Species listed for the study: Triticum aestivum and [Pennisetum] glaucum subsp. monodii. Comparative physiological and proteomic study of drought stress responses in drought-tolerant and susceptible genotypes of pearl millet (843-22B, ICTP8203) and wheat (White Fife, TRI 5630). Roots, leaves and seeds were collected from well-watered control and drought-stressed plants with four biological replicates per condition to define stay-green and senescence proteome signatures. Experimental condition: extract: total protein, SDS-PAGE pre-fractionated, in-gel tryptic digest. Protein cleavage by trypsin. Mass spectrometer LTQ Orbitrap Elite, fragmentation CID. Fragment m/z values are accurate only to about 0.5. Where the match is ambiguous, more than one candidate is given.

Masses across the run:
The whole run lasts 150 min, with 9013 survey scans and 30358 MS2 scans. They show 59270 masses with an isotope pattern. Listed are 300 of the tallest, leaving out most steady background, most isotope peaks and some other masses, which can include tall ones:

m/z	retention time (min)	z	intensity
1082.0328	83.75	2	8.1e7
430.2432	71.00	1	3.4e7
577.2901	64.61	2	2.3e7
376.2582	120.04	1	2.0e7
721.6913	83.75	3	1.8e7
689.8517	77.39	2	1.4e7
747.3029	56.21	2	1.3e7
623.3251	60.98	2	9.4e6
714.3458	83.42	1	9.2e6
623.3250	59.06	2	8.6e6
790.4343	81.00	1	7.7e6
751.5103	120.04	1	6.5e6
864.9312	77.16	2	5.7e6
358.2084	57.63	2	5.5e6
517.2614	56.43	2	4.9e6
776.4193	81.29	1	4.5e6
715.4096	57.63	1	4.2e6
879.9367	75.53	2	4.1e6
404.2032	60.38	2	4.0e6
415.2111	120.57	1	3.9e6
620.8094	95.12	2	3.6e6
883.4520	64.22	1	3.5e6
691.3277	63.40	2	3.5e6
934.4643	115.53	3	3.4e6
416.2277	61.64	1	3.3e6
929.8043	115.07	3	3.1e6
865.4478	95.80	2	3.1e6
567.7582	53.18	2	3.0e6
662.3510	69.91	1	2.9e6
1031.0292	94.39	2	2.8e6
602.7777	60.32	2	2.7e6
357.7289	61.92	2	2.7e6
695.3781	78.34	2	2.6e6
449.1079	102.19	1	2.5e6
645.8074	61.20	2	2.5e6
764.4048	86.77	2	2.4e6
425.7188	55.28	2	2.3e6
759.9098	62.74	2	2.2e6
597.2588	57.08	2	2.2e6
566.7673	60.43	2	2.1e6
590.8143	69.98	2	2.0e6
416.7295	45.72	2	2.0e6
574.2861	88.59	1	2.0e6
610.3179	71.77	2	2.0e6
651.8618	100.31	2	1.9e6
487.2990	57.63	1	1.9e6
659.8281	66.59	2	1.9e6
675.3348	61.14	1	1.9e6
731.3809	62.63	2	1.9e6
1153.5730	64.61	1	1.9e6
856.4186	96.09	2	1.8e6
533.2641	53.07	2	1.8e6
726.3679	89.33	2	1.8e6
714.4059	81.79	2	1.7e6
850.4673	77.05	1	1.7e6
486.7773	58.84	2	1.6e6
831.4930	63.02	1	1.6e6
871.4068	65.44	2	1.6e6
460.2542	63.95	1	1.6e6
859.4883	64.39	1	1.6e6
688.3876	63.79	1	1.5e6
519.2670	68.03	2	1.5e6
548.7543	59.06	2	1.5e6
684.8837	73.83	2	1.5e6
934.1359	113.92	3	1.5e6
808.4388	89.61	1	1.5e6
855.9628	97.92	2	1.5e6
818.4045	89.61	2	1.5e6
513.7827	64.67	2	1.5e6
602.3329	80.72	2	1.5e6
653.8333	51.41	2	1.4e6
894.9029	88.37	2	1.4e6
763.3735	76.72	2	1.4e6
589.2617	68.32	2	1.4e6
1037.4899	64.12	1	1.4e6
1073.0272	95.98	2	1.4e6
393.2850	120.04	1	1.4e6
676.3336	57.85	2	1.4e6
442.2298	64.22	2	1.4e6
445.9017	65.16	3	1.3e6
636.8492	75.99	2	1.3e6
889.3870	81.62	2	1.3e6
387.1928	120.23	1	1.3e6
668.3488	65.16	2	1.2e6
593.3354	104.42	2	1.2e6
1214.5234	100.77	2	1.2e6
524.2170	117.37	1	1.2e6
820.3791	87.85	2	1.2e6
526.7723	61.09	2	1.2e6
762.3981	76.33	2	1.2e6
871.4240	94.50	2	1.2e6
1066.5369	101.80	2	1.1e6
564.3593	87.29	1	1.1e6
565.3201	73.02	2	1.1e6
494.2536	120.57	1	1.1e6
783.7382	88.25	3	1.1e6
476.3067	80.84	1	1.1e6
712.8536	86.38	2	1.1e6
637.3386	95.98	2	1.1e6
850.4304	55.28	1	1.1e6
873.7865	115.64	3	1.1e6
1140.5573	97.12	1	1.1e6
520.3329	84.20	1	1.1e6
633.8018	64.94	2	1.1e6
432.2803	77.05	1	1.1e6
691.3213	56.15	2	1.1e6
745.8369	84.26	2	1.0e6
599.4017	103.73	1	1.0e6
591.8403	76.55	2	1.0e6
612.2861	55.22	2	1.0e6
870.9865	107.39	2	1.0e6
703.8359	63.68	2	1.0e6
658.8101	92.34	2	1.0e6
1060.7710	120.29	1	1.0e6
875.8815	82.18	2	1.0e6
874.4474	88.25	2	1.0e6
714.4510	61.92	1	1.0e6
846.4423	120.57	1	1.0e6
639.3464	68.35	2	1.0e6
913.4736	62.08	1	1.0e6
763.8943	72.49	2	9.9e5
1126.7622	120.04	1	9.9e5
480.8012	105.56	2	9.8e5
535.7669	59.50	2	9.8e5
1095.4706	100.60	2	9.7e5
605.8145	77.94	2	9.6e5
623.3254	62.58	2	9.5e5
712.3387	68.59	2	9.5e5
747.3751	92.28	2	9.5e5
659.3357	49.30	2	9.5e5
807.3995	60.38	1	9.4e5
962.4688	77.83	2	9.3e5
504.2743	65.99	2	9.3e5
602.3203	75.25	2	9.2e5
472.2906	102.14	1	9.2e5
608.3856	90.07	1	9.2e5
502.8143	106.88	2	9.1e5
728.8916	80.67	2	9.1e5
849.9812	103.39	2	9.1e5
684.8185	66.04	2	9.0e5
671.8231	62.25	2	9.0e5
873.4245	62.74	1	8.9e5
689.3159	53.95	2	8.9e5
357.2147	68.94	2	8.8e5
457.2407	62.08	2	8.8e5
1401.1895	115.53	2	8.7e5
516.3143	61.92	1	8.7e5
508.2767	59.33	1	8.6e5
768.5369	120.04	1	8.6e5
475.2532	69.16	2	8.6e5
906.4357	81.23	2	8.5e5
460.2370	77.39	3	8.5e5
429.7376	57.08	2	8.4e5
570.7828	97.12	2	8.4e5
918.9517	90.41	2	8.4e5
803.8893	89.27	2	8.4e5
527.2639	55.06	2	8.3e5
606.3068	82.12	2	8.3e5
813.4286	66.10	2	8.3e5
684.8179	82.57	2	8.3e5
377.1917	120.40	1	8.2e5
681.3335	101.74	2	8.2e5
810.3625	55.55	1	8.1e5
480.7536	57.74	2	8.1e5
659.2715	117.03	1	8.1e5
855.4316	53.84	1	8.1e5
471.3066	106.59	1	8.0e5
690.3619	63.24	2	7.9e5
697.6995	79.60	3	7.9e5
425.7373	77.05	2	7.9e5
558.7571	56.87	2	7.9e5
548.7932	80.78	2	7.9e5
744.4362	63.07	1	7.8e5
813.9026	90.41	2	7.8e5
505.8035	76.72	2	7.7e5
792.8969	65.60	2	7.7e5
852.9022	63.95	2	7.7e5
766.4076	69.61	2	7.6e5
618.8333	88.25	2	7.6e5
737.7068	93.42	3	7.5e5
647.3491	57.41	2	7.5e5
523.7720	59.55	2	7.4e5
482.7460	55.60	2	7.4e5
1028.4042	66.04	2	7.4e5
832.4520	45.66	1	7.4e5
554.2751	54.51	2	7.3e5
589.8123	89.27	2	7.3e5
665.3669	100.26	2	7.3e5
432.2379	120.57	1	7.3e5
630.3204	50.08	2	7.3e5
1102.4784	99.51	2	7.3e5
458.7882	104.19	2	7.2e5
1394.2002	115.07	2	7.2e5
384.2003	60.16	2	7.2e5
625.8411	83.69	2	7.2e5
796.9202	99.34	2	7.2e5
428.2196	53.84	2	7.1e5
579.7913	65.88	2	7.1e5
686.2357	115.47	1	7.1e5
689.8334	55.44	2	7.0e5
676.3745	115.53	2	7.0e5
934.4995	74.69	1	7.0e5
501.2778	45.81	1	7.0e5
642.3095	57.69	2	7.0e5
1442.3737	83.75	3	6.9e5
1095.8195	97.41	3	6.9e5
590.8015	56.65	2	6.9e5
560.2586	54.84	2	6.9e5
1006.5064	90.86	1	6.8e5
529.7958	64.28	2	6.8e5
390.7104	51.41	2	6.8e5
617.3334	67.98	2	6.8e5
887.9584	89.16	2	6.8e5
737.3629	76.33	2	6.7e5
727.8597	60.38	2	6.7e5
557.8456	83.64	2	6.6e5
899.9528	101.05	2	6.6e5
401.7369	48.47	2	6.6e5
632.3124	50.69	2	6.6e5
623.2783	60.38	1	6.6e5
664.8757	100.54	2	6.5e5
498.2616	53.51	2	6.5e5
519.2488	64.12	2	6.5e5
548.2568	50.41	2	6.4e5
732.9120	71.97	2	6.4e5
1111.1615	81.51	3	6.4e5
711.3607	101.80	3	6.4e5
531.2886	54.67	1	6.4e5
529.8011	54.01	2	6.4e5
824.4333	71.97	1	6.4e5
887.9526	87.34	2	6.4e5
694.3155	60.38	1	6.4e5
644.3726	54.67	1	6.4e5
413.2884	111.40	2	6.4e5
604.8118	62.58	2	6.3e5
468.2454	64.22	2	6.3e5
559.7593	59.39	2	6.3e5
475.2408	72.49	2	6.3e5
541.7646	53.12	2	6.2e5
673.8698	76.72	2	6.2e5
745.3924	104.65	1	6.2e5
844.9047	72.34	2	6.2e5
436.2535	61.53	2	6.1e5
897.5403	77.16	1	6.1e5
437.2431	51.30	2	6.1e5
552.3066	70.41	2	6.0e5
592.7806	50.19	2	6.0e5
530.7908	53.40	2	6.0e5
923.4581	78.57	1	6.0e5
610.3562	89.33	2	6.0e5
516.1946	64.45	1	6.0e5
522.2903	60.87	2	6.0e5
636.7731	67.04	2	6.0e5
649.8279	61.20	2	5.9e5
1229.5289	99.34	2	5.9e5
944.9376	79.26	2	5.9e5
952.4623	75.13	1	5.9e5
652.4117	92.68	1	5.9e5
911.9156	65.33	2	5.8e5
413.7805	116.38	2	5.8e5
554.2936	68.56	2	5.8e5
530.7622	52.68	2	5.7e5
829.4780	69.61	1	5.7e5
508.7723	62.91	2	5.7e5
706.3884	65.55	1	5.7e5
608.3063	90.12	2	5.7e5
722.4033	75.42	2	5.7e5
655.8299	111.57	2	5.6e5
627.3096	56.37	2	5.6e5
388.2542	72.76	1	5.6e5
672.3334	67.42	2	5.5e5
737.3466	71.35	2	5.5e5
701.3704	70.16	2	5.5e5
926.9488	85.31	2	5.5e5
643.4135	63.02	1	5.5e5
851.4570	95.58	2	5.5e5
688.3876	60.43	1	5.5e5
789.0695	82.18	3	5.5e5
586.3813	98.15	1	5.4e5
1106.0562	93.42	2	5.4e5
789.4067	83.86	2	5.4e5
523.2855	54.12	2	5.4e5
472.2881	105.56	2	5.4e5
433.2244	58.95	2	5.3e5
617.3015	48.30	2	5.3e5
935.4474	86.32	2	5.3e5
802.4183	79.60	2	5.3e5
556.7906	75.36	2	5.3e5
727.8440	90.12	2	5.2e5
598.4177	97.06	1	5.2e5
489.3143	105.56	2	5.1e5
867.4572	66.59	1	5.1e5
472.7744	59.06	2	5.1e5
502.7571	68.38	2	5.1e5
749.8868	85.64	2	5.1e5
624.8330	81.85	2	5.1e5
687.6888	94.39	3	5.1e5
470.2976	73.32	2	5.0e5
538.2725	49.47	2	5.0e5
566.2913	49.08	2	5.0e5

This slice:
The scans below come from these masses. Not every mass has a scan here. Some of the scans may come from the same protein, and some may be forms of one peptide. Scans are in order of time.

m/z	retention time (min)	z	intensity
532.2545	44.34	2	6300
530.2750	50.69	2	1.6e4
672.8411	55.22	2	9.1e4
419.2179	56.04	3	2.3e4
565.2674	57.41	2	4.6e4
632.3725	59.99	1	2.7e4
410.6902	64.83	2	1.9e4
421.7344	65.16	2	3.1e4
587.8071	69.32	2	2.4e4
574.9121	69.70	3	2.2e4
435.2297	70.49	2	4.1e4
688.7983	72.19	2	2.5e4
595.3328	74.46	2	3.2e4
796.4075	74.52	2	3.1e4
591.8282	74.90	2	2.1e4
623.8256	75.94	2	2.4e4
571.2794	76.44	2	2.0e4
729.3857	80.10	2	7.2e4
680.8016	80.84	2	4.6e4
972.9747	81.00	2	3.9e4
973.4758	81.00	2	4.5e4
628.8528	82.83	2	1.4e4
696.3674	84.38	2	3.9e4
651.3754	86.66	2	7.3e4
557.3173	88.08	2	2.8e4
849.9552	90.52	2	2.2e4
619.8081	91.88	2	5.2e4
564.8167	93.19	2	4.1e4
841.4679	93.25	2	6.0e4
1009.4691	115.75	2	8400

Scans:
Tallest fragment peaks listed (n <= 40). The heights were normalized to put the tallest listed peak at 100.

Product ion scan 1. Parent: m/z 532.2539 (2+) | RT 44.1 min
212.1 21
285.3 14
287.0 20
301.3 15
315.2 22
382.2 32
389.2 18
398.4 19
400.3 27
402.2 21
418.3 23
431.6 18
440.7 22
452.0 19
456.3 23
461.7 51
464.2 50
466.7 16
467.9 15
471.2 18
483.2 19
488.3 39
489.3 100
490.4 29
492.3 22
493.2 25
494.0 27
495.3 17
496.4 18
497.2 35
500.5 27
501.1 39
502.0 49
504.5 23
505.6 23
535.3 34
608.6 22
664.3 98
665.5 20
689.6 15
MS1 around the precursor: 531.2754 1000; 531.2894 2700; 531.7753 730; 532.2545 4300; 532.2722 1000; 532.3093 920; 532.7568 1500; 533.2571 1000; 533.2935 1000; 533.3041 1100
What it could be:
  AASGLEADSSR, very strong
From: PWWP domain-containing protein (LOC123136070, A0A3B6PJ12, Triticum aestivum)
Explained peaks: [(212.1, "b3-H2O"), (287.0, "b4"), (382.2, "b5-H2O"), (389.2, "y7++"), (400.3, "b5"), (461.7, "y9++"), (464.2, "y4"), (497.2, "y10++"), (535.3, "y5"), (664.3, "y6")]

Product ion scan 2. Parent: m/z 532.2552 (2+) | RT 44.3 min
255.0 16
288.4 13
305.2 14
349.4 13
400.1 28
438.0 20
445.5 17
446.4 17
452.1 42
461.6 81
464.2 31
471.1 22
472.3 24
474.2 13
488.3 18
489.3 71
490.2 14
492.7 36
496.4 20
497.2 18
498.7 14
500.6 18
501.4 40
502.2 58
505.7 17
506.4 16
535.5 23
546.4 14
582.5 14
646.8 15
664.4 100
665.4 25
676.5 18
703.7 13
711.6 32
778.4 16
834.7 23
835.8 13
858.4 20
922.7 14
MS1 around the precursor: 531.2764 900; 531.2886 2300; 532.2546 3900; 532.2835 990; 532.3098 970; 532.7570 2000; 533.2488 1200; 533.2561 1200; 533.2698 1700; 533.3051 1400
Same precursor as scan 1 and at about the same time. Shared peaks include that scan's b5, y4, y5, y6 and y9++.
What it could be:
  AASGLEADSSR, very strong
From: PWWP domain-containing protein (LOC123136070, A0A3B6PJ12, Triticum aestivum)
Explained peaks: [(349.4, "y3"), (400.1, "b5"), (461.6, "y9++"), (464.2, "y4"), (535.5, "y5"), (582.5, "b7-H2O"), (664.4, "y6"), (665.4, "y6 M+1"), (834.7, "y8"), (835.8, "y8 M+1")]

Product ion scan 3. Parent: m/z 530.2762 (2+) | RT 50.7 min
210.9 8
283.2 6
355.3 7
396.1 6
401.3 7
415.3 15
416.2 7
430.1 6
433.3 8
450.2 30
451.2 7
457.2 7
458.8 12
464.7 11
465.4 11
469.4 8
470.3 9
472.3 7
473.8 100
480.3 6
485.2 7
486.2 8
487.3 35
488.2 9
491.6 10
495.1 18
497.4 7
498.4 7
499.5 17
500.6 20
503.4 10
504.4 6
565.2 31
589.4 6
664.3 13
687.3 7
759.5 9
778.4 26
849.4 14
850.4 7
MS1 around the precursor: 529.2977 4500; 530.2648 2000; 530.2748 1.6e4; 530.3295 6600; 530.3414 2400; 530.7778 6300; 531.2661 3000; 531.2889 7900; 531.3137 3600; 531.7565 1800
What it could be:
  LPANVDSSTR, strong
From: ABC transporter domain-containing protein (CFC21_077367, A0A9R1HWK9, Triticum aestivum)
Explained peaks: [(283.2, "y5++"), (396.1, "b4"), (433.3, "y4-NH3"), (450.2, "y4"), (451.2, "y4 M+1"), (464.7, "y9-H2O++"), (473.8, "y9++"), (495.1, "b5"), (565.2, "y5"), (664.3, "y6"), (778.4, "y7"), (849.4, "y8"), (850.4, "y8 M+1")]

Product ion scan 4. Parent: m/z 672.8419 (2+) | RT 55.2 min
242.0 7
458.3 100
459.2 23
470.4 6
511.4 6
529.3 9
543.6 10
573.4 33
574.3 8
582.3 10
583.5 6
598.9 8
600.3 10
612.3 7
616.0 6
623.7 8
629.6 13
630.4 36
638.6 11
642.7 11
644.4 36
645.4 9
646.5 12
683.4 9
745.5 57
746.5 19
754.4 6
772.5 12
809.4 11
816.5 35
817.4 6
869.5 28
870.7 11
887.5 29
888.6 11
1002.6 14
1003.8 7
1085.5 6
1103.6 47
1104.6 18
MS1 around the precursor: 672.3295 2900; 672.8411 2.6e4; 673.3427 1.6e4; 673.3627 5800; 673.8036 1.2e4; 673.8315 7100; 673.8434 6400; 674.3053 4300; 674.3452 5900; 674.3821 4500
What it could be:
  IQTDAATADPSVR, very strong
From: Ubiquitin-like domain-containing protein (LOC123142969, A0A3B6QAK3, Triticum aestivum)
Explained peaks: [(458.3, "y4 or b4"), (511.4, "b5-H2O"), (529.3, "b5"), (573.4, "y5"), (574.3, "y5 M+1"), (582.3, "b6-H2O"), (600.3, "b6"), (644.4, "y6"), (645.4, "y6 M+1"), (683.4, "b7-H2O"), (745.5, "y7"), (746.5, "y7 M+1"), (754.4, "b8-H2O"), (772.5, "b8"), (816.5, "y8"), (817.4, "y8 M+1"), (869.5, "b9-H2O or y9-H2O"), (887.5, "y9 or b9"), (1002.6, "y10"), (1085.5, "y11-H2O"), (1103.6, "y11"), (1104.6, "y11 M+1")]

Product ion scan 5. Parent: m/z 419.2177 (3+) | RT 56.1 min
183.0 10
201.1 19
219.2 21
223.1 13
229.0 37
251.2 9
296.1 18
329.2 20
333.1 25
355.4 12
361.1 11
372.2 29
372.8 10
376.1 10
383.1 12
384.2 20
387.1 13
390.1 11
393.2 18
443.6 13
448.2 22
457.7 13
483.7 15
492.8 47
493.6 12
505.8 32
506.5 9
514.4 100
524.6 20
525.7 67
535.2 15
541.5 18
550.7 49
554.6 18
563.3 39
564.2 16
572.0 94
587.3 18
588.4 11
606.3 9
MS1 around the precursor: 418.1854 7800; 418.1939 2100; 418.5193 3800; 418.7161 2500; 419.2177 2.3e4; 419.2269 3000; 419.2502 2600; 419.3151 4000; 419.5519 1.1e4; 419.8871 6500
What it could be:
  LDLK[Carbamyl]HASDGTR, strong
From: C2 domain-containing protein (CFC21_050330, A0A9R1G583, Triticum aestivum)
Explained peaks: [(201.1, "a2"), (229.0, "b2"), (333.1, "y3"), (372.2, "y7++"), (448.2, "y4"), (457.7, "y8++"), (514.4, "y9++"), (535.2, "y5"), (541.5, "b10++"), (572.0, "y10++"), (606.3, "y6")]

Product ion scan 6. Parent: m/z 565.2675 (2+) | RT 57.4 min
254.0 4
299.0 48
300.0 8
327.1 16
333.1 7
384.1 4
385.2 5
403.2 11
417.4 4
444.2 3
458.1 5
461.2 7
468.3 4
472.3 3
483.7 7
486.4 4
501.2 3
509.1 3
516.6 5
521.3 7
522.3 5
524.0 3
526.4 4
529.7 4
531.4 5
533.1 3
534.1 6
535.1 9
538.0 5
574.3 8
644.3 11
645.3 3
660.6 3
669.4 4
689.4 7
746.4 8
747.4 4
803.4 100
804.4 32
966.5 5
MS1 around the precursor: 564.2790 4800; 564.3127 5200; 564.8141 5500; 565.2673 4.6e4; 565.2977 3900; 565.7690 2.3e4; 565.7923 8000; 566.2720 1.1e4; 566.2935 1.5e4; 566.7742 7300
What it could be:
  YYGGDLQSAR, very strong
From: RING-type domain-containing protein (LOC123077186, A0A3B6GR64, Triticum aestivum)
Explained peaks: [(299.0, "a2"), (327.1, "b2"), (333.1, "y3"), (384.1, "b3"), (444.2, "y4-NH3"), (461.2, "y4"), (483.7, "y9++"), (538.0, "b5-H2O"), (574.3, "y5"), (669.4, "b6"), (689.4, "y6"), (746.4, "y7"), (747.4, "y7 M+1"), (803.4, "y8"), (804.4, "y8 M+1"), (966.5, "y9")]

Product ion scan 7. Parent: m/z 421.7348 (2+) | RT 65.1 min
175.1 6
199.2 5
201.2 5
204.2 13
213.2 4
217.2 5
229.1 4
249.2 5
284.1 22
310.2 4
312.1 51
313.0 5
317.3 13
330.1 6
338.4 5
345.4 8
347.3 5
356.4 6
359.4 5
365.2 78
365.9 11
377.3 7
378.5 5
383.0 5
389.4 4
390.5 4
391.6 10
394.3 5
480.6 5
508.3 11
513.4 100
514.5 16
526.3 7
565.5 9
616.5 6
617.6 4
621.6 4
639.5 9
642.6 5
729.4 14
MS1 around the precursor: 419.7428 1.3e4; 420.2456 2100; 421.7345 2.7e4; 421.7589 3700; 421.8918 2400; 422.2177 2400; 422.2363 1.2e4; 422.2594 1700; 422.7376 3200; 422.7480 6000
What it could be:
  [Acetyl]-ASEPVLGK, weak
  [Acetyl]-ASEPVIGK, weak
From: C2 domain-containing protein (CFC21_050330, A0A9R1G583, Triticum aestivum)
Explained peaks for the leading candidate: [(201.2, "b2"), (204.2, "y2"), (312.1, "b3-H2O"), (317.3, "y3"), (330.1, "b3"), (365.2, "y7++"), (508.3, "b5-H2O"), (513.4, "y5"), (514.5, "y5 M+1"), (526.3, "b5"), (639.5, "b6"), (729.4, "y7")]

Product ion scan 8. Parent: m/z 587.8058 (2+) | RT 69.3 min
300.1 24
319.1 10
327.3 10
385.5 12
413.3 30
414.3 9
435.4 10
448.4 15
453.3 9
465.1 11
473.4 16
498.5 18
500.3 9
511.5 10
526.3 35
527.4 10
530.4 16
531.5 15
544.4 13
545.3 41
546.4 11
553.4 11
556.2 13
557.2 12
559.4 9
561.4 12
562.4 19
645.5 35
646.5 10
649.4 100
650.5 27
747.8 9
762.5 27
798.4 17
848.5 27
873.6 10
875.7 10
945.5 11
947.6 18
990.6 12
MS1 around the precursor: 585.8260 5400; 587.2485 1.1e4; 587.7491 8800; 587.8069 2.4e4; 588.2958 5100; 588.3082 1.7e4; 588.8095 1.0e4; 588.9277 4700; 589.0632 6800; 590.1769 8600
What it could be:
  ALDLISNESGR, very strong
From: DNA ligase (LOC123181261, A0A3B5ZSX8, Triticum aestivum)
Explained peaks: [(300.1, "b3"), (319.1, "y3"), (413.3, "b4"), (414.3, "b4 M+1"), (448.4, "y4"), (526.3, "b5"), (527.4, "b5 M+1"), (544.4, "y5-H2O"), (545.3, "y5-NH3"), (546.4, "y5-NH3 M+1"), (562.4, "y5"), (649.4, "y6"), (650.5, "y6 M+1"), (762.5, "y7"), (875.7, "y8"), (990.6, "y9")]

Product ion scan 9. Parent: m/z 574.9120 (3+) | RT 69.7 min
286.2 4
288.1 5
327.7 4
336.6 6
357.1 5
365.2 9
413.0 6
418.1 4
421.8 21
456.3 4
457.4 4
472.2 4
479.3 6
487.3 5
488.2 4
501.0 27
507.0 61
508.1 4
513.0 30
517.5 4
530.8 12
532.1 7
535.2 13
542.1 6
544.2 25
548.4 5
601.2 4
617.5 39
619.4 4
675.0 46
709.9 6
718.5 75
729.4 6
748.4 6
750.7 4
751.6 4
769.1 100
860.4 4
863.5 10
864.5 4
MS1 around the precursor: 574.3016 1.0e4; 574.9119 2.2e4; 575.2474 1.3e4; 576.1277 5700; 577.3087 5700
What it could be:
  DATSDFEDIGHSDSAR, very strong
From: Cytochrome b5 heme-binding domain-containing protein (LOC123124459, A0A3B5YXN4, Triticum aestivum)
Explained peaks: [(288.1, "b3"), (365.2, "y7++"), (421.8, "y8++"), (472.2, "b5-H2O"), (513.0, "y14+++"), (530.8, "y15-H2O+++"), (535.2, "y5"), (544.2, "y10++"), (617.5, "y11++"), (675.0, "y12++"), (718.5, "y13++"), (729.4, "y7"), (769.1, "y14++")]

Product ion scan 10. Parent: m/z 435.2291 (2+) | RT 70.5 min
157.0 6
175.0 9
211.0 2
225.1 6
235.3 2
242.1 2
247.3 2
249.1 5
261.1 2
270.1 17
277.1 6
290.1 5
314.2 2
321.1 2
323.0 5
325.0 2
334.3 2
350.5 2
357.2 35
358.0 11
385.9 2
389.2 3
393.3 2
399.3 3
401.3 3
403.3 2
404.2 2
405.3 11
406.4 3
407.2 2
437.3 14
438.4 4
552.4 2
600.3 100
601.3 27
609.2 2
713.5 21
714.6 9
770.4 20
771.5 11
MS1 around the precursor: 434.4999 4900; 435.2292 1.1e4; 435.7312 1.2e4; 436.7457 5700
What it could be:
  VGIYFDR, very strong
From: Late embryogenesis abundant protein LEA-2 subgroup domain-containing protein (CFC21_098337, A0A9R1ND37, Triticum aestivum)
Explained peaks: [(175.0, "y1"), (242.1, "a3"), (270.1, "b3"), (290.1, "y2"), (357.2, "y5++"), (385.9, "y6++"), (405.3, "a4"), (437.3, "y3"), (438.4, "y3 M+1"), (600.3, "y4"), (601.3, "y4 M+1"), (713.5, "y5"), (714.6, "y5 M+1"), (770.4, "y6"), (771.5, "y6 M+1")]

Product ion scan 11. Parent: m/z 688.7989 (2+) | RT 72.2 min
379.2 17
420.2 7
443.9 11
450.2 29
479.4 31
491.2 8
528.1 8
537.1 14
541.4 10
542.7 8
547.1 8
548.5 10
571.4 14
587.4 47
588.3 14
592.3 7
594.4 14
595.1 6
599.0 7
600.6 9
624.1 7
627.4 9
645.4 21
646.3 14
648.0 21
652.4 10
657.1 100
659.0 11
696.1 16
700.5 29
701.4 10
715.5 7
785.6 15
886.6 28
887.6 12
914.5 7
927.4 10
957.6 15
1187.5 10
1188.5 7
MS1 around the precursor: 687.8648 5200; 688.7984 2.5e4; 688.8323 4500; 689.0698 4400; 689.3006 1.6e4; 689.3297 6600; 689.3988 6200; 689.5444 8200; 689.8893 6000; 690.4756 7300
What it could be:
  [Acetyl]-M[Oxidation]DDAGEIHAFGR, very strong
From: ABC transporter domain-containing protein (CFC21_077367, A0A9R1HWK9, Triticum aestivum)
Explained peaks: [(379.2, "y3"), (420.2, "b3"), (443.9, "y8++"), (450.2, "y4"), (479.4, "y9++"), (491.2, "b4"), (537.1, "y10++"), (548.5, "b5"), (587.4, "y5"), (588.3, "y5 M+1"), (594.4, "y11++"), (700.5, "y6"), (701.4, "y6 M+1"), (886.6, "y8"), (887.6, "y8 M+1"), (927.4, "b8"), (957.6, "y9"), (1187.5, "y11"), (1188.5, "y11 M+1")]

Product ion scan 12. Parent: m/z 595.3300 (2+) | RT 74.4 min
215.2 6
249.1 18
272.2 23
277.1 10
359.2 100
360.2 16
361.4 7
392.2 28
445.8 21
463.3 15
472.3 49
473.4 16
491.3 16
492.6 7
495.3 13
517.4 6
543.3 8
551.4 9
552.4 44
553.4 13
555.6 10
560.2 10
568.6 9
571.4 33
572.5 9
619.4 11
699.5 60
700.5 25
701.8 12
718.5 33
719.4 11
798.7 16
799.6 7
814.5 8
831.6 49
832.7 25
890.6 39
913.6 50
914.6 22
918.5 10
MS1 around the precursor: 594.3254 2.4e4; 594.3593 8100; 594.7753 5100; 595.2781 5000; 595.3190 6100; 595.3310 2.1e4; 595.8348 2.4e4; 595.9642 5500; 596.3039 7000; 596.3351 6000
What it could be:
  LYDVQVISPR, very strong
From: NADH:ubiquinone reductase (non-electrogenic) (LOC123147421, A0A3B6RK24, Triticum aestivum)
Explained peaks: [(249.1, "a2"), (272.2, "y2"), (277.1, "b2"), (359.2, "y3"), (360.2, "y3 M+1"), (392.2, "b3"), (463.3, "a4"), (472.3, "y4"), (491.3, "b4"), (571.4, "y5"), (572.5, "y5 M+1"), (619.4, "b5"), (699.5, "y6"), (718.5, "b6"), (719.4, "b6 M+1"), (798.7, "y7"), (799.6, "y7 M+1"), (814.5, "b7-NH3"), (831.6, "b7"), (832.7, "b7 M+1"), (913.6, "y8"), (914.6, "y8 M+1"), (918.5, "b8")]

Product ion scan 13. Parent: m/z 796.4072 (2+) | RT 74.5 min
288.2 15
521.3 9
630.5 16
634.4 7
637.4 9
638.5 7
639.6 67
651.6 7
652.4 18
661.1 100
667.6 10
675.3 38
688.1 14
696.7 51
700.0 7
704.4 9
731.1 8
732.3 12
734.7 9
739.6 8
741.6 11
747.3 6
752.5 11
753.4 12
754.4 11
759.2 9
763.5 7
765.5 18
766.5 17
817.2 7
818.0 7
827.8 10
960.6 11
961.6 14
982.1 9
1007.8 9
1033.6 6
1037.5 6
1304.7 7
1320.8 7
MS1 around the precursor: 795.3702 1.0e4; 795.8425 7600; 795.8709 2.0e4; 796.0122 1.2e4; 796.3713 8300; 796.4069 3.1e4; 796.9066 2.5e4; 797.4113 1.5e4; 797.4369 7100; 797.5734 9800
What it could be:
  SIAPADTK[Carbamyl]QSFDIR, strong
From: methylcrotonoyl-CoA carboxylase (CFC21_054824, A0A9R1GFF3, Triticum aestivum)
Explained peaks: [(288.2, "y2"), (637.4, "y5"), (661.1, "y11++"), (696.7, "y12++"), (747.3, "y6-H2O"), (765.5, "y6"), (1037.5, "y8"), (1304.7, "b12"), (1320.8, "y11")]

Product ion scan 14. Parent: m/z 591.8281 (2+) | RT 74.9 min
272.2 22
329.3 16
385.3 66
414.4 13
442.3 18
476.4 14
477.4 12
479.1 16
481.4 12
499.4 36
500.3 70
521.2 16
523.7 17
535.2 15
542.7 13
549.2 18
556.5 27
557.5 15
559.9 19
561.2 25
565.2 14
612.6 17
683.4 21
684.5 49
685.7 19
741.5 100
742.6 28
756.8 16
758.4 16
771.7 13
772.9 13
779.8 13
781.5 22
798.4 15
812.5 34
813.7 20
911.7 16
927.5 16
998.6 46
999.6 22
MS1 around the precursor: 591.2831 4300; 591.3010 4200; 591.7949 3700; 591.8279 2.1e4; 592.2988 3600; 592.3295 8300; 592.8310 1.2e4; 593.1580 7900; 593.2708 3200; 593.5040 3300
What it could be:
  IAADAGLADLPR, very strong
From: Protein NRT1/ PTR FAMILY 5.10 (LOC123057075, A0A3B5Y2D6, Triticum aestivum)
Explained peaks: [(272.2, "y2"), (385.3, "y3"), (442.3, "b5"), (499.4, "b6"), (500.3, "y4"), (683.4, "b8"), (684.5, "y6"), (685.7, "y6 M+1"), (741.5, "y7"), (742.6, "y7 M+1"), (798.4, "b9"), (812.5, "y8"), (927.5, "y9"), (998.6, "y10"), (999.6, "y10 M+1")]

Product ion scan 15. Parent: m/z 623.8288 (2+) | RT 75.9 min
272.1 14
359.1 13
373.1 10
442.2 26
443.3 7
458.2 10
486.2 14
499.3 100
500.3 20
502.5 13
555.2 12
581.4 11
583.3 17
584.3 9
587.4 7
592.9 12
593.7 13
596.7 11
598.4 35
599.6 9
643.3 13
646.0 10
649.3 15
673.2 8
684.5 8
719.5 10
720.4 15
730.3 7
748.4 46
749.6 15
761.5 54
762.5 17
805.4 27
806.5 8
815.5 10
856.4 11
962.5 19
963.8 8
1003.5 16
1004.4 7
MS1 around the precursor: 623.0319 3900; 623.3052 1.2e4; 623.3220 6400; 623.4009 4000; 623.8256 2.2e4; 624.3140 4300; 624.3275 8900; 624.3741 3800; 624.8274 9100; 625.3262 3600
What it could be:
  GGEEIYVGPLGR, strong
From: ABC transporter domain-containing protein (CFC21_077367, A0A9R1HWK9, Triticum aestivum)
Explained peaks: [(373.1, "b4"), (442.2, "y4"), (443.3, "y4 M+1"), (458.2, "a5"), (486.2, "b5"), (499.3, "y5"), (500.3, "y5 M+1"), (502.5, "y9++"), (581.4, "y6-NH3"), (598.4, "y6"), (599.6, "y6 M+1"), (649.3, "b6"), (720.4, "a7"), (730.3, "b7-H2O"), (748.4, "b7"), (761.5, "y7"), (762.5, "y7 M+1"), (805.4, "b8"), (806.5, "b8 M+1"), (1003.5, "y9"), (1004.4, "y9 M+1")]

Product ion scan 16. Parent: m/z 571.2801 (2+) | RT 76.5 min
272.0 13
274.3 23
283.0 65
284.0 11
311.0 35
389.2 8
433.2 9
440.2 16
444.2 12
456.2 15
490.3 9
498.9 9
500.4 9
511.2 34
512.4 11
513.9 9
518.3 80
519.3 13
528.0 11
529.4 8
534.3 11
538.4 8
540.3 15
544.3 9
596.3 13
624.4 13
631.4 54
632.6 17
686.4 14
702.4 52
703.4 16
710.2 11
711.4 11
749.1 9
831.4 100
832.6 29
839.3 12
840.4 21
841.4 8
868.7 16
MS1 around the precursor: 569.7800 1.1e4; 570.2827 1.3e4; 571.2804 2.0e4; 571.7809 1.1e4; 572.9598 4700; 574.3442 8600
What it could be:
  YFEAIEDVR, very strong
From: ABC transporter domain-containing protein (CFC21_077367, A0A9R1HWK9, Triticum aestivum)
Explained peaks: [(274.3, "y2"), (283.0, "a2"), (311.0, "b2"), (389.2, "y3"), (440.2, "b3"), (511.2, "b4"), (518.3, "y4"), (519.3, "y4 M+1"), (596.3, "a5"), (624.4, "b5"), (631.4, "y5"), (632.6, "y5 M+1"), (702.4, "y6"), (703.4, "y6 M+1"), (831.4, "y7"), (840.4, "a7")]

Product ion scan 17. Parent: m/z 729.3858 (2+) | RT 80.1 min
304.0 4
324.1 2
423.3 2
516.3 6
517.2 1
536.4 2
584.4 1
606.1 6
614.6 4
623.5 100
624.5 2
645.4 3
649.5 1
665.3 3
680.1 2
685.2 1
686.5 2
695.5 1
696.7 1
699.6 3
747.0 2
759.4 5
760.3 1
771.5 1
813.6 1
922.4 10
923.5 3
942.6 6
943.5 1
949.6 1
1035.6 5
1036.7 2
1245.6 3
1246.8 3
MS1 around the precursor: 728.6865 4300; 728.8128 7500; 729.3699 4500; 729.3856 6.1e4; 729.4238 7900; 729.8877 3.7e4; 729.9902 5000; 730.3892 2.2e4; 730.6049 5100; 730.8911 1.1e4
What it could be:
  VIPLIYNEPDER, very strong
From: folate gamma-glutamyl hydrolase (CFC21_008239, A0A9R1DGH7, Triticum aestivum)
Explained peaks: [(304.0, "y2"), (516.3, "y4"), (517.2, "y4 M+1"), (623.5, "y10++"), (645.4, "y5"), (680.1, "y11++"), (699.6, "b6"), (759.4, "y6"), (760.3, "y6 M+1"), (813.6, "b7"), (922.4, "y7"), (923.5, "y7 M+1"), (942.6, "b8"), (943.5, "b8 M+1"), (1035.6, "y8"), (1036.7, "y8 M+1"), (1245.6, "y10")]

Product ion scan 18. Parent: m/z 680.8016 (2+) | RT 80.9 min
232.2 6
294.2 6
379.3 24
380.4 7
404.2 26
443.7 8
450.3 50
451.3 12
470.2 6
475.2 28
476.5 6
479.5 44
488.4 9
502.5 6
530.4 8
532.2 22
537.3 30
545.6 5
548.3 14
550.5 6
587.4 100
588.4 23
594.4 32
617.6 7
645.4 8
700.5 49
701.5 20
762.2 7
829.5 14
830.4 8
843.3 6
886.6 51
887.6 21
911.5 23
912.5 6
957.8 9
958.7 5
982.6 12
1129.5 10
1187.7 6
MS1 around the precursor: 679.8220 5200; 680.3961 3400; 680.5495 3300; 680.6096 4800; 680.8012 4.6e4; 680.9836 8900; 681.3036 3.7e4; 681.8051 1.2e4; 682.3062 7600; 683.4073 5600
Against scan 11, this peptide measures about 15.99 Da lighter. Recurring here: that scan's y4, y5, y6, y8, y8++, y9++, y11 and y11++. Shifted by that mass: that scan's b3 to 404.2, b4 to 475.2, b5 to 532.2, b8 to 911.5.
What it could be:
  [Acetyl]-MDDAGEIHAFGR, very strong
From: ABC transporter domain-containing protein (CFC21_077367, A0A9R1HWK9, Triticum aestivum)
Explained peaks: [(232.2, "y2"), (379.3, "y3"), (380.4, "y3 M+1"), (404.2, "b3"), (443.7, "y8++"), (450.3, "y4"), (451.3, "y4 M+1"), (470.2, "y9-H2O++"), (475.2, "b4"), (479.5, "y9++"), (532.2, "b5"), (587.4, "y5"), (588.4, "y5 M+1"), (594.4, "y11++"), (700.5, "y6"), (701.5, "y6 M+1"), (829.5, "y7"), (830.4, "y7 M+1"), (886.6, "y8"), (887.6, "y8 M+1"), (911.5, "b8"), (912.5, "b8 M+1"), (982.6, "b9"), (1129.5, "b10"), (1187.7, "y11")]

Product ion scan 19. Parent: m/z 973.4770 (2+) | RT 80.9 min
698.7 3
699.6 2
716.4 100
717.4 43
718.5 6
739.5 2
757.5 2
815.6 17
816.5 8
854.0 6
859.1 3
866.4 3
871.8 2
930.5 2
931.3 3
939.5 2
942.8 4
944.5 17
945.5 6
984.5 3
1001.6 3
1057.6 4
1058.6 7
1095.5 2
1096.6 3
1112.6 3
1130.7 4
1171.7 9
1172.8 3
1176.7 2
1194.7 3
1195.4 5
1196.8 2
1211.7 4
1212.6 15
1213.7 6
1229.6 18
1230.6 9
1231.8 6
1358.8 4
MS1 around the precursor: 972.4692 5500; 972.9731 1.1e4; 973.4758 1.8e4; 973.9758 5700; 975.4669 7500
What it could be:
  LNSGDTWNLEVPGGTSAAR selected as M+1, strong
From: Thaumatin-like protein (LOC123106358, A0A3B6KBI3, Triticum aestivum)
Explained peaks: [(716.4, "y8"), (717.4, "y8 M+1"), (757.5, "b7-NH3"), (815.6, "y9"), (816.5, "y9 M+1"), (944.5, "y10"), (945.5, "y10 M+1"), (984.5, "b9-NH3"), (1001.6, "b9"), (1057.6, "y11"), (1112.6, "b10-H2O"), (1130.7, "b10"), (1171.7, "y12"), (1172.8, "y12 M+1"), (1211.7, "b11-H2O"), (1212.6, "b11-NH3"), (1213.7, "b11-NH3 M+1"), (1229.6, "b11"), (1230.6, "b11 M+1")]

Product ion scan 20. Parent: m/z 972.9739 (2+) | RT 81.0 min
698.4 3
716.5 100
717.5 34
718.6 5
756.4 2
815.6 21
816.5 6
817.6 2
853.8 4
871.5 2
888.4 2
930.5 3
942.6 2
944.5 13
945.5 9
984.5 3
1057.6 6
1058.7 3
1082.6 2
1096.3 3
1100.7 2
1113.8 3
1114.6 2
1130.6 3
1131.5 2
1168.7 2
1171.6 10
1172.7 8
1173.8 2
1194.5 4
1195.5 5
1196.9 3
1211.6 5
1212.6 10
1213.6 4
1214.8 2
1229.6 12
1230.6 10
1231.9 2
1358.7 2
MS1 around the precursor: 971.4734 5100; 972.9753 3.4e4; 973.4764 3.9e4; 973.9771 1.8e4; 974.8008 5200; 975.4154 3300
What it could be:
  LNSGDTWNLEVPGGTSAAR, strong
From: Thaumatin-like protein (LOC123106358, A0A3B6KBI3, Triticum aestivum)
Explained peaks: [(698.4, "y8-H2O"), (716.5, "y8"), (717.5, "y8 M+1"), (756.4, "b7-H2O"), (815.6, "y9"), (816.5, "y9 M+1"), (871.5, "b8-NH3"), (888.4, "b8"), (944.5, "y10"), (945.5, "y10 M+1"), (984.5, "b9-NH3"), (1057.6, "y11"), (1058.7, "y11 M+1"), (1130.6, "b10"), (1131.5, "b10 M+1"), (1171.6, "y12"), (1172.7, "y12 M+1"), (1211.6, "b11-H2O"), (1212.6, "b11-NH3"), (1213.6, "b11-NH3 M+1"), (1229.6, "b11"), (1230.6, "b11 M+1")]

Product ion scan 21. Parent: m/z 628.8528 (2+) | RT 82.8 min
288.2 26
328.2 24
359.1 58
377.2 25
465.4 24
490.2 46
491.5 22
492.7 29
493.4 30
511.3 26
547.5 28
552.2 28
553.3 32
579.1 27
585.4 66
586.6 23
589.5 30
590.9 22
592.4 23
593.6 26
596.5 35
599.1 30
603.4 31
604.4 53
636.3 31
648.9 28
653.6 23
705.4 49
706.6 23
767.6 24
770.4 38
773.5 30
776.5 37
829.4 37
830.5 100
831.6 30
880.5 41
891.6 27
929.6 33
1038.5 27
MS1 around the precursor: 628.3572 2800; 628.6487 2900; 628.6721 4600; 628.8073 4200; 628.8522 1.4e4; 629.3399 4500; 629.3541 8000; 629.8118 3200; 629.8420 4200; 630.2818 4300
What it could be:
  NAAAVGGLLSDLR, very strong
From: methylcrotonoyl-CoA carboxylase (CFC21_054824, A0A9R1GFF3, Triticum aestivum)
Explained peaks: [(288.2, "y2"), (328.2, "b4"), (359.1, "y6++"), (465.4, "y9++"), (490.2, "y4"), (585.4, "y5-H2O"), (586.6, "y5-H2O M+1"), (603.4, "y5"), (773.5, "y7"), (830.5, "y8"), (831.6, "y8 M+1"), (929.6, "y9")]

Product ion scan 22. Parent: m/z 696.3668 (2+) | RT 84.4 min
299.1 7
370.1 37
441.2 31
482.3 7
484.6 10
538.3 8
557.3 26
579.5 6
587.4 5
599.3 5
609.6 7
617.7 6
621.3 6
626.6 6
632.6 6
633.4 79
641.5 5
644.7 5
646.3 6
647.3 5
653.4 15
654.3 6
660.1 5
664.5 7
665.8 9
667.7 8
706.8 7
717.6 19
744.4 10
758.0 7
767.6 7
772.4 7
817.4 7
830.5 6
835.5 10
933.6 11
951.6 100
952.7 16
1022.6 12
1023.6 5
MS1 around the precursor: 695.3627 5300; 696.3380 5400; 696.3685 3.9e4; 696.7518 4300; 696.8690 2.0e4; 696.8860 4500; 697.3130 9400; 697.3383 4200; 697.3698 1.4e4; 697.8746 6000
What it could be:
  [Acetyl]-AANAAPSPLPLDGR, strong
From: Ketoreductase domain-containing protein (LOC123173215, A0A3B5ZZG8, Triticum aestivum)
Explained peaks: [(299.1, "b3"), (370.1, "b4"), (441.2, "b5"), (538.3, "b6"), (557.3, "y5"), (653.4, "y6-NH3"), (654.3, "y6-NH3 M+1"), (767.6, "y7"), (817.4, "b9-H2O"), (835.5, "b9"), (933.6, "y9-H2O"), (951.6, "y9"), (952.7, "y9 M+1"), (1022.6, "y10"), (1023.6, "y10 M+1")]

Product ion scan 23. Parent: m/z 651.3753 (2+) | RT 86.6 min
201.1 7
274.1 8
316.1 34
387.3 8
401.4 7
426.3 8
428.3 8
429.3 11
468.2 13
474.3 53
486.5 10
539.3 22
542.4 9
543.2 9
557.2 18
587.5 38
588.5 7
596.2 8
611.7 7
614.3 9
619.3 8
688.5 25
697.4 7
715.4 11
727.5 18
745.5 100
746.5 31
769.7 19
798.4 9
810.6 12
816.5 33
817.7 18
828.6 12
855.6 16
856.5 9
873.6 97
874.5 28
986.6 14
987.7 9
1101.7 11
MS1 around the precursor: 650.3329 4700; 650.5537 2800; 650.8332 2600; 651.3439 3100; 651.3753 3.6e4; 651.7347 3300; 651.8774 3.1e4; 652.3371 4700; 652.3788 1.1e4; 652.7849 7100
What it could be:
  SLDLGAGTLSIVR, very strong
From: Senescence domain-containing protein (LOC123085200, A0A3B6HSI2, Triticum aestivum)
Explained peaks: [(201.1, "b2"), (274.1, "y2"), (316.1, "b3"), (387.3, "y3"), (401.4, "a4"), (428.3, "y9-H2O++"), (429.3, "b4"), (468.2, "b5-H2O"), (474.3, "y4"), (486.5, "b5"), (539.3, "b6-H2O"), (542.4, "y11-H2O++"), (557.2, "b6"), (587.5, "y5"), (588.5, "y5 M+1"), (596.2, "b7-H2O"), (614.3, "b7"), (688.5, "y6"), (697.4, "b8-H2O"), (715.4, "b8"), (727.5, "y7-H2O"), (745.5, "y7"), (746.5, "y7 M+1"), (798.4, "y8-H2O"), (816.5, "y8"), (828.6, "b9"), (855.6, "y9-H2O"), (856.5, "y9-H2O M+1"), (873.6, "y9"), (874.5, "y9 M+1"), (986.6, "y10"), (987.7, "y10 M+1"), (1101.7, "y11")]

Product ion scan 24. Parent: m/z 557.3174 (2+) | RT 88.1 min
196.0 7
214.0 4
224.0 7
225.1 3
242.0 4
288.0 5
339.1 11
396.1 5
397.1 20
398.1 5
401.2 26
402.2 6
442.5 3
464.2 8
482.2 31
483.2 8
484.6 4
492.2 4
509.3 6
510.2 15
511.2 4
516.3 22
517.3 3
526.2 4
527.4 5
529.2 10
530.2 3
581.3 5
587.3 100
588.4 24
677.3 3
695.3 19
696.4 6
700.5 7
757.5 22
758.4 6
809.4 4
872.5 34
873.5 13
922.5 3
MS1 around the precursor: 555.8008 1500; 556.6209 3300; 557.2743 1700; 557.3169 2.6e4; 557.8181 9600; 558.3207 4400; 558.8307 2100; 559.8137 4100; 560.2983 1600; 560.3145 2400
What it could be:
  QLN[Deamidated]GIADLIR, strong
From: NADH:ubiquinone reductase (non-electrogenic) (LOC123147421, A0A3B6RK24, Triticum aestivum)
Explained peaks: [(242.0, "b2"), (339.1, "b3-H2O"), (396.1, "b4-H2O"), (397.1, "b4-NH3"), (398.1, "b4-NH3 M+1"), (401.2, "y3"), (402.2, "y3 M+1"), (509.3, "b5-H2O"), (510.2, "b5-NH3"), (511.2, "b5-NH3 M+1"), (516.3, "y4"), (517.3, "y4 M+1"), (527.4, "b5"), (581.3, "b6-NH3"), (587.3, "y5"), (588.4, "y5 M+1"), (695.3, "b7-H2O"), (700.5, "y6"), (757.5, "y7"), (758.4, "y7 M+1"), (809.4, "b8-NH3"), (872.5, "y8"), (873.5, "y8 M+1"), (922.5, "b9-NH3")]

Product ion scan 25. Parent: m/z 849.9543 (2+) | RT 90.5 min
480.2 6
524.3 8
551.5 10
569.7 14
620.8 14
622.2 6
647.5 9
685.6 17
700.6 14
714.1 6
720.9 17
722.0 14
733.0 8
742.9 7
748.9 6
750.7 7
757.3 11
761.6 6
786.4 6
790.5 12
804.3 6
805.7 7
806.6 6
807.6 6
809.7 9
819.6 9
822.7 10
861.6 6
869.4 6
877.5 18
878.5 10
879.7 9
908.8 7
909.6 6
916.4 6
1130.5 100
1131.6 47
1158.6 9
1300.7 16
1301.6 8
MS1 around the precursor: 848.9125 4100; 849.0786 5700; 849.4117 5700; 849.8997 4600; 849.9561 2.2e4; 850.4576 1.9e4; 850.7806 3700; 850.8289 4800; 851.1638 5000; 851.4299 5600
What it could be:
  DALVGLPGVSGLSTEQR, very strong
From: ABC transporter domain-containing protein (CFC21_077367, A0A9R1HWK9, Triticum aestivum)
Explained peaks: [(551.5, "b6-H2O"), (569.7, "b6"), (700.6, "y14++"), (757.3, "y15++"), (790.5, "y7"), (804.3, "b9-H2O"), (822.7, "b9"), (877.5, "y8"), (878.5, "y8 M+1"), (1130.5, "y11"), (1131.6, "y11 M+1"), (1300.7, "y13"), (1301.6, "y13 M+1")]

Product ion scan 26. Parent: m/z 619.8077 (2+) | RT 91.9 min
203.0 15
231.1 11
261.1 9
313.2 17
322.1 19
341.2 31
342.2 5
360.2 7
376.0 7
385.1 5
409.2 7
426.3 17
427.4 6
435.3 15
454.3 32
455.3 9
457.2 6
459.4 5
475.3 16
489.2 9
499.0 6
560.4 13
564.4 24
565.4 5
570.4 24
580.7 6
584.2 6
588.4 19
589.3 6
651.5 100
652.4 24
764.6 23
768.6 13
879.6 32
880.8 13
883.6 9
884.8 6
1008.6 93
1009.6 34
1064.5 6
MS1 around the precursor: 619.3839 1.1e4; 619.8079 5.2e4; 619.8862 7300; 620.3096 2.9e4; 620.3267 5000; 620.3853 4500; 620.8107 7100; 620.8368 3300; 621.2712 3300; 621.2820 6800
What it could be:
  VMEDISEIFR, very strong
From: NADH:ubiquinone reductase (non-electrogenic) (LOC123147421, A0A3B6RK24, Triticum aestivum)
Explained peaks: [(203.0, "a2"), (231.1, "b2"), (322.1, "y2"), (360.2, "b3"), (435.3, "y3"), (457.2, "b4-H2O"), (475.3, "b4"), (560.4, "a5"), (564.4, "y4"), (565.4, "y4 M+1"), (570.4, "b5-H2O or y9++"), (588.4, "b5"), (589.3, "b5 M+1"), (651.5, "y5"), (652.4, "y5 M+1"), (764.6, "y6"), (879.6, "y7"), (1008.6, "y8"), (1009.6, "y8 M+1"), (1064.5, "b9")]

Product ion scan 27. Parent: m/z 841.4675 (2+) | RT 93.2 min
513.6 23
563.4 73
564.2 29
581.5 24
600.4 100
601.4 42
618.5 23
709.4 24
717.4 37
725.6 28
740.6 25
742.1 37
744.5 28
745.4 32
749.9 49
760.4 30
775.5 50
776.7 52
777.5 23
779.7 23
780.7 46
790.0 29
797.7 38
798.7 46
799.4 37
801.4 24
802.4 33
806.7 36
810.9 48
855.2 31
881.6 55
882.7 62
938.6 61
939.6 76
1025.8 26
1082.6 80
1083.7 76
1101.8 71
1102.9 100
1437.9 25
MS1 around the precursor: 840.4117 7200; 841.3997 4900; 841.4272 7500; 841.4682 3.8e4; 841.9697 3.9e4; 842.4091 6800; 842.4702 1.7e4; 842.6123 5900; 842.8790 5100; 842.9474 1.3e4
What it could be:
  [Acetyl]-AAPVTVYGPAISPAVAR, strong
From: glutathione transferase (LOC123098903, A0A3B6JQR7, Triticum aestivum)
Explained peaks: [(563.4, "b6-H2O"), (564.2, "b6-H2O M+1"), (581.5, "b6"), (600.4, "y6"), (601.4, "y6 M+1"), (740.6, "y15-H2O++"), (744.5, "b7"), (801.4, "b8"), (881.6, "y9"), (938.6, "y10"), (1082.6, "b11"), (1101.8, "y11")]

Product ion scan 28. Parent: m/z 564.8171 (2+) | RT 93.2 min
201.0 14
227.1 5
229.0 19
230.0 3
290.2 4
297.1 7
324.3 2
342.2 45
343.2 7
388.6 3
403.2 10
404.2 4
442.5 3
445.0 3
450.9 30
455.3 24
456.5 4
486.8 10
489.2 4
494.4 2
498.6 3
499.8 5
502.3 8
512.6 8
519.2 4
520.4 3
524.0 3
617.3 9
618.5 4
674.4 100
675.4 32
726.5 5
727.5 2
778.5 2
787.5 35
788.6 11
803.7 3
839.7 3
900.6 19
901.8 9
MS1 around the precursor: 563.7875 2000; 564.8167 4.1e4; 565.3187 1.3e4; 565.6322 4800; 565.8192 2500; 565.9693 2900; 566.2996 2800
What it could be:
  DILLGDVIDR, very strong
From: PWWP domain-containing protein (LOC123136070, A0A3B6PJ12, Triticum aestivum)
Explained peaks: [(201.0, "a2"), (229.0, "b2"), (290.2, "y2"), (324.3, "b3-H2O"), (342.2, "b3"), (403.2, "y3"), (404.2, "y3 M+1"), (450.9, "y8++"), (455.3, "b4"), (456.5, "b4 M+1"), (494.4, "b5-H2O"), (502.3, "y4"), (617.3, "y5"), (618.5, "y5 M+1"), (674.4, "y6"), (675.4, "y6 M+1"), (726.5, "b7"), (727.5, "b7 M+1"), (787.5, "y7"), (788.6, "y7 M+1"), (839.7, "b8"), (900.6, "y8")]

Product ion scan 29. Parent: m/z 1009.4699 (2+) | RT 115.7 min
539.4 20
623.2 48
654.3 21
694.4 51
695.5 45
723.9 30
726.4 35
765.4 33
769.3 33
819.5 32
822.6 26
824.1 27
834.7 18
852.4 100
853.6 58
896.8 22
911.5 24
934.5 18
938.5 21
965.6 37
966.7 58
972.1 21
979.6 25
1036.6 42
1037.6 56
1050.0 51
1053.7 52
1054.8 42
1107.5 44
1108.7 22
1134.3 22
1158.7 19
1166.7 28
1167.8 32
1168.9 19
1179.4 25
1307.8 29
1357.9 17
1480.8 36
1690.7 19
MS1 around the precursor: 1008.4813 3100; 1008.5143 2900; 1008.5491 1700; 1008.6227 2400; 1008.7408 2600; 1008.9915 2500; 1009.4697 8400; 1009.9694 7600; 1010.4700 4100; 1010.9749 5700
What it could be:
  [Acetyl]-AADPAADSVAAAISAAM[Oxidation]DWR, strong
From: Importin N-terminal domain-containing protein (CFC21_047217, A0A9R1K0Q7, Triticum aestivum)
Explained peaks: [(539.4, "b6"), (623.2, "y4"), (654.3, "b7"), (694.4, "y5"), (765.4, "y6"), (852.4, "y7"), (853.6, "y7 M+1"), (911.5, "b10"), (965.6, "y8"), (1036.6, "y9"), (1107.5, "y10"), (1108.7, "y10 M+1"), (1166.7, "b13")]

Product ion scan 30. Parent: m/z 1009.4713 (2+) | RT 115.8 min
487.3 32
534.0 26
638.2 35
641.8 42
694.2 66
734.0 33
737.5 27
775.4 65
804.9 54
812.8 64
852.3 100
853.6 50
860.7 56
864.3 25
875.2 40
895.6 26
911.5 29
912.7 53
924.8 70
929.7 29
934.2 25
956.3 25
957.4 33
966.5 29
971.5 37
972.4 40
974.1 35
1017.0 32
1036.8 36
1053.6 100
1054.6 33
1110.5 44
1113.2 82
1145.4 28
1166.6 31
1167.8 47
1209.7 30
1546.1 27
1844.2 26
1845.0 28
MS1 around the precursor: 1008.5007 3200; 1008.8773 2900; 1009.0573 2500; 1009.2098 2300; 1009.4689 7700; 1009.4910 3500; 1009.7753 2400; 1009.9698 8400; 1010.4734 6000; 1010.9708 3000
Same precursor as scan 29 and at about the same time. Recurring here: that scan's b10, b13, y5, y7 and y9.
What it could be:
  [Acetyl]-AADPAADSVAAAISAAM[Oxidation]DWR, strong
From: Importin N-terminal domain-containing protein (CFC21_047217, A0A9R1K0Q7, Triticum aestivum)
Explained peaks: [(694.2, "y5"), (852.3, "y7"), (911.5, "b10"), (1036.8, "y9"), (1053.6, "b12"), (1054.6, "b12 M+1"), (1166.6, "b13")]

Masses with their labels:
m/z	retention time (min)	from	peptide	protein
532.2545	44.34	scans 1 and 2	AASGLEADSSR	PWWP domain-containing protein (A0A3B6PJ12)
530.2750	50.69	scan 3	LPANVDSSTR	ABC transporter domain-containing protein (A0A9R1HWK9)
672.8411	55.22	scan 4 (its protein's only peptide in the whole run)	IQTDAATADPSVR	Ubiquitin-like domain-containing protein (A0A3B6QAK3) (rests on one peptide)
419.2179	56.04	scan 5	LDLK[Carbamyl]HASDGTR	C2 domain-containing protein (A0A9R1G583)
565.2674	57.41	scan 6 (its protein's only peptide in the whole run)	YYGGDLQSAR	RING-type domain-containing protein (A0A3B6GR64) (rests on one peptide)
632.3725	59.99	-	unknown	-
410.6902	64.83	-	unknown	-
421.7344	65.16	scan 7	[Acetyl]-ASEPVLGK (I or L uncertain)	C2 domain-containing protein (A0A9R1G583)
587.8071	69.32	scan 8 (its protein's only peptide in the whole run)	ALDLISNESGR	DNA ligase (A0A3B5ZSX8) (rests on one peptide)
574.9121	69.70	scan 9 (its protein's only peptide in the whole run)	DATSDFEDIGHSDSAR	Cytochrome b5 heme-binding domain-containing protein (A0A3B5YXN4) (rests on one peptide)
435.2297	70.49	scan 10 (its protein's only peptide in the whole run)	VGIYFDR	Late embryogenesis abundant protein LEA-2 subgroup domain-containing protein (A0A9R1ND37) (rests on one peptide)
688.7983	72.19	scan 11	[Acetyl]-M[Oxidation]DDAGEIHAFGR	ABC transporter domain-containing protein (A0A9R1HWK9)
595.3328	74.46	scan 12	LYDVQVISPR	NADH:ubiquinone reductase (non-electrogenic) (A0A3B6RK24)
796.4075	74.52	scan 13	SIAPADTK[Carbamyl]QSFDIR	methylcrotonoyl-CoA carboxylase (A0A9R1GFF3)
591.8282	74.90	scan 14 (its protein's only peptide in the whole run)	IAADAGLADLPR	Protein NRT1/ PTR FAMILY 5.10 (A0A3B5Y2D6) (rests on one peptide)
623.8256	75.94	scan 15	GGEEIYVGPLGR	ABC transporter domain-containing protein (A0A9R1HWK9)
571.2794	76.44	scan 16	YFEAIEDVR	ABC transporter domain-containing protein (A0A9R1HWK9)
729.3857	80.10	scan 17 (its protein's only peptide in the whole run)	VIPLIYNEPDER	folate gamma-glutamyl hydrolase (A0A9R1DGH7) (rests on one peptide)
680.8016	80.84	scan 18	[Acetyl]-MDDAGEIHAFGR	ABC transporter domain-containing protein (A0A9R1HWK9)
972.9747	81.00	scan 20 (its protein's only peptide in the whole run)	LNSGDTWNLEVPGGTSAAR	Thaumatin-like protein (A0A3B6KBI3) (rests on one peptide)
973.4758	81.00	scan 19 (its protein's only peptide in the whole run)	LNSGDTWNLEVPGGTSAAR selected as M+1	Thaumatin-like protein (A0A3B6KBI3) (rests on one peptide)
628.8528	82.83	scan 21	NAAAVGGLLSDLR	methylcrotonoyl-CoA carboxylase (A0A9R1GFF3)
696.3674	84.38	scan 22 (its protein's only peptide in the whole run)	[Acetyl]-AANAAPSPLPLDGR	Ketoreductase domain-containing protein (A0A3B5ZZG8) (rests on one peptide)
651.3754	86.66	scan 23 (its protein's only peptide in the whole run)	SLDLGAGTLSIVR	Senescence domain-containing protein (A0A3B6HSI2) (rests on one peptide)
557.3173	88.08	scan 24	QLN[Deamidated]GIADLIR	NADH:ubiquinone reductase (non-electrogenic) (A0A3B6RK24)
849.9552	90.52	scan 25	DALVGLPGVSGLSTEQR	ABC transporter domain-containing protein (A0A9R1HWK9)
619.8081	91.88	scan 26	VMEDISEIFR	NADH:ubiquinone reductase (non-electrogenic) (A0A3B6RK24)
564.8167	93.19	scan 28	DILLGDVIDR	PWWP domain-containing protein (A0A3B6PJ12)
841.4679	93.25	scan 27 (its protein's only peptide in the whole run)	[Acetyl]-AAPVTVYGPAISPAVAR	glutathione transferase (A0A3B6JQR7) (rests on one peptide)
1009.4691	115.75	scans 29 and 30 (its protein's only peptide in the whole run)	[Acetyl]-AADPAADSVAAAISAAM[Oxidation]DWR	Importin N-terminal domain-containing protein (A0A9R1K0Q7) (rests on one peptide)

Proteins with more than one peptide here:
- Scans 1, 2 and 28: 2 peptides of PWWP domain-containing protein (LOC123136070, A0A3B6PJ12, Triticum aestivum). These scans cover residues 285-294 and 337-347 of its 414 residues.
- Scans 3, 11, 15, 16, 18 and 25: 5 peptides of ABC transporter domain-containing protein (CFC21_077367, A0A9R1HWK9, Triticum aestivum). These scans cover residues 1-12, 965-974, 992-1008, 1079-1090 and 1098-1106 of its 1448 residues.
- Scans 5 and 7: 2 peptides of C2 domain-containing protein (CFC21_050330, A0A9R1G583, Triticum aestivum). These scans cover residues 2-9 and 103-113 of its 169 residues.
- Scans 12, 24 and 26: 3 peptides of NADH:ubiquinone reductase (non-electrogenic) (LOC123147421, A0A3B6RK24, Triticum aestivum). These scans cover residues 75-84, 375-384 and 421-430 of its 576 residues.
- Scans 13 and 21: 2 peptides of methylcrotonoyl-CoA carboxylase (CFC21_054824, A0A9R1GFF3, Triticum aestivum). These scans cover residues 47-59 and 323-336 of its 567 residues.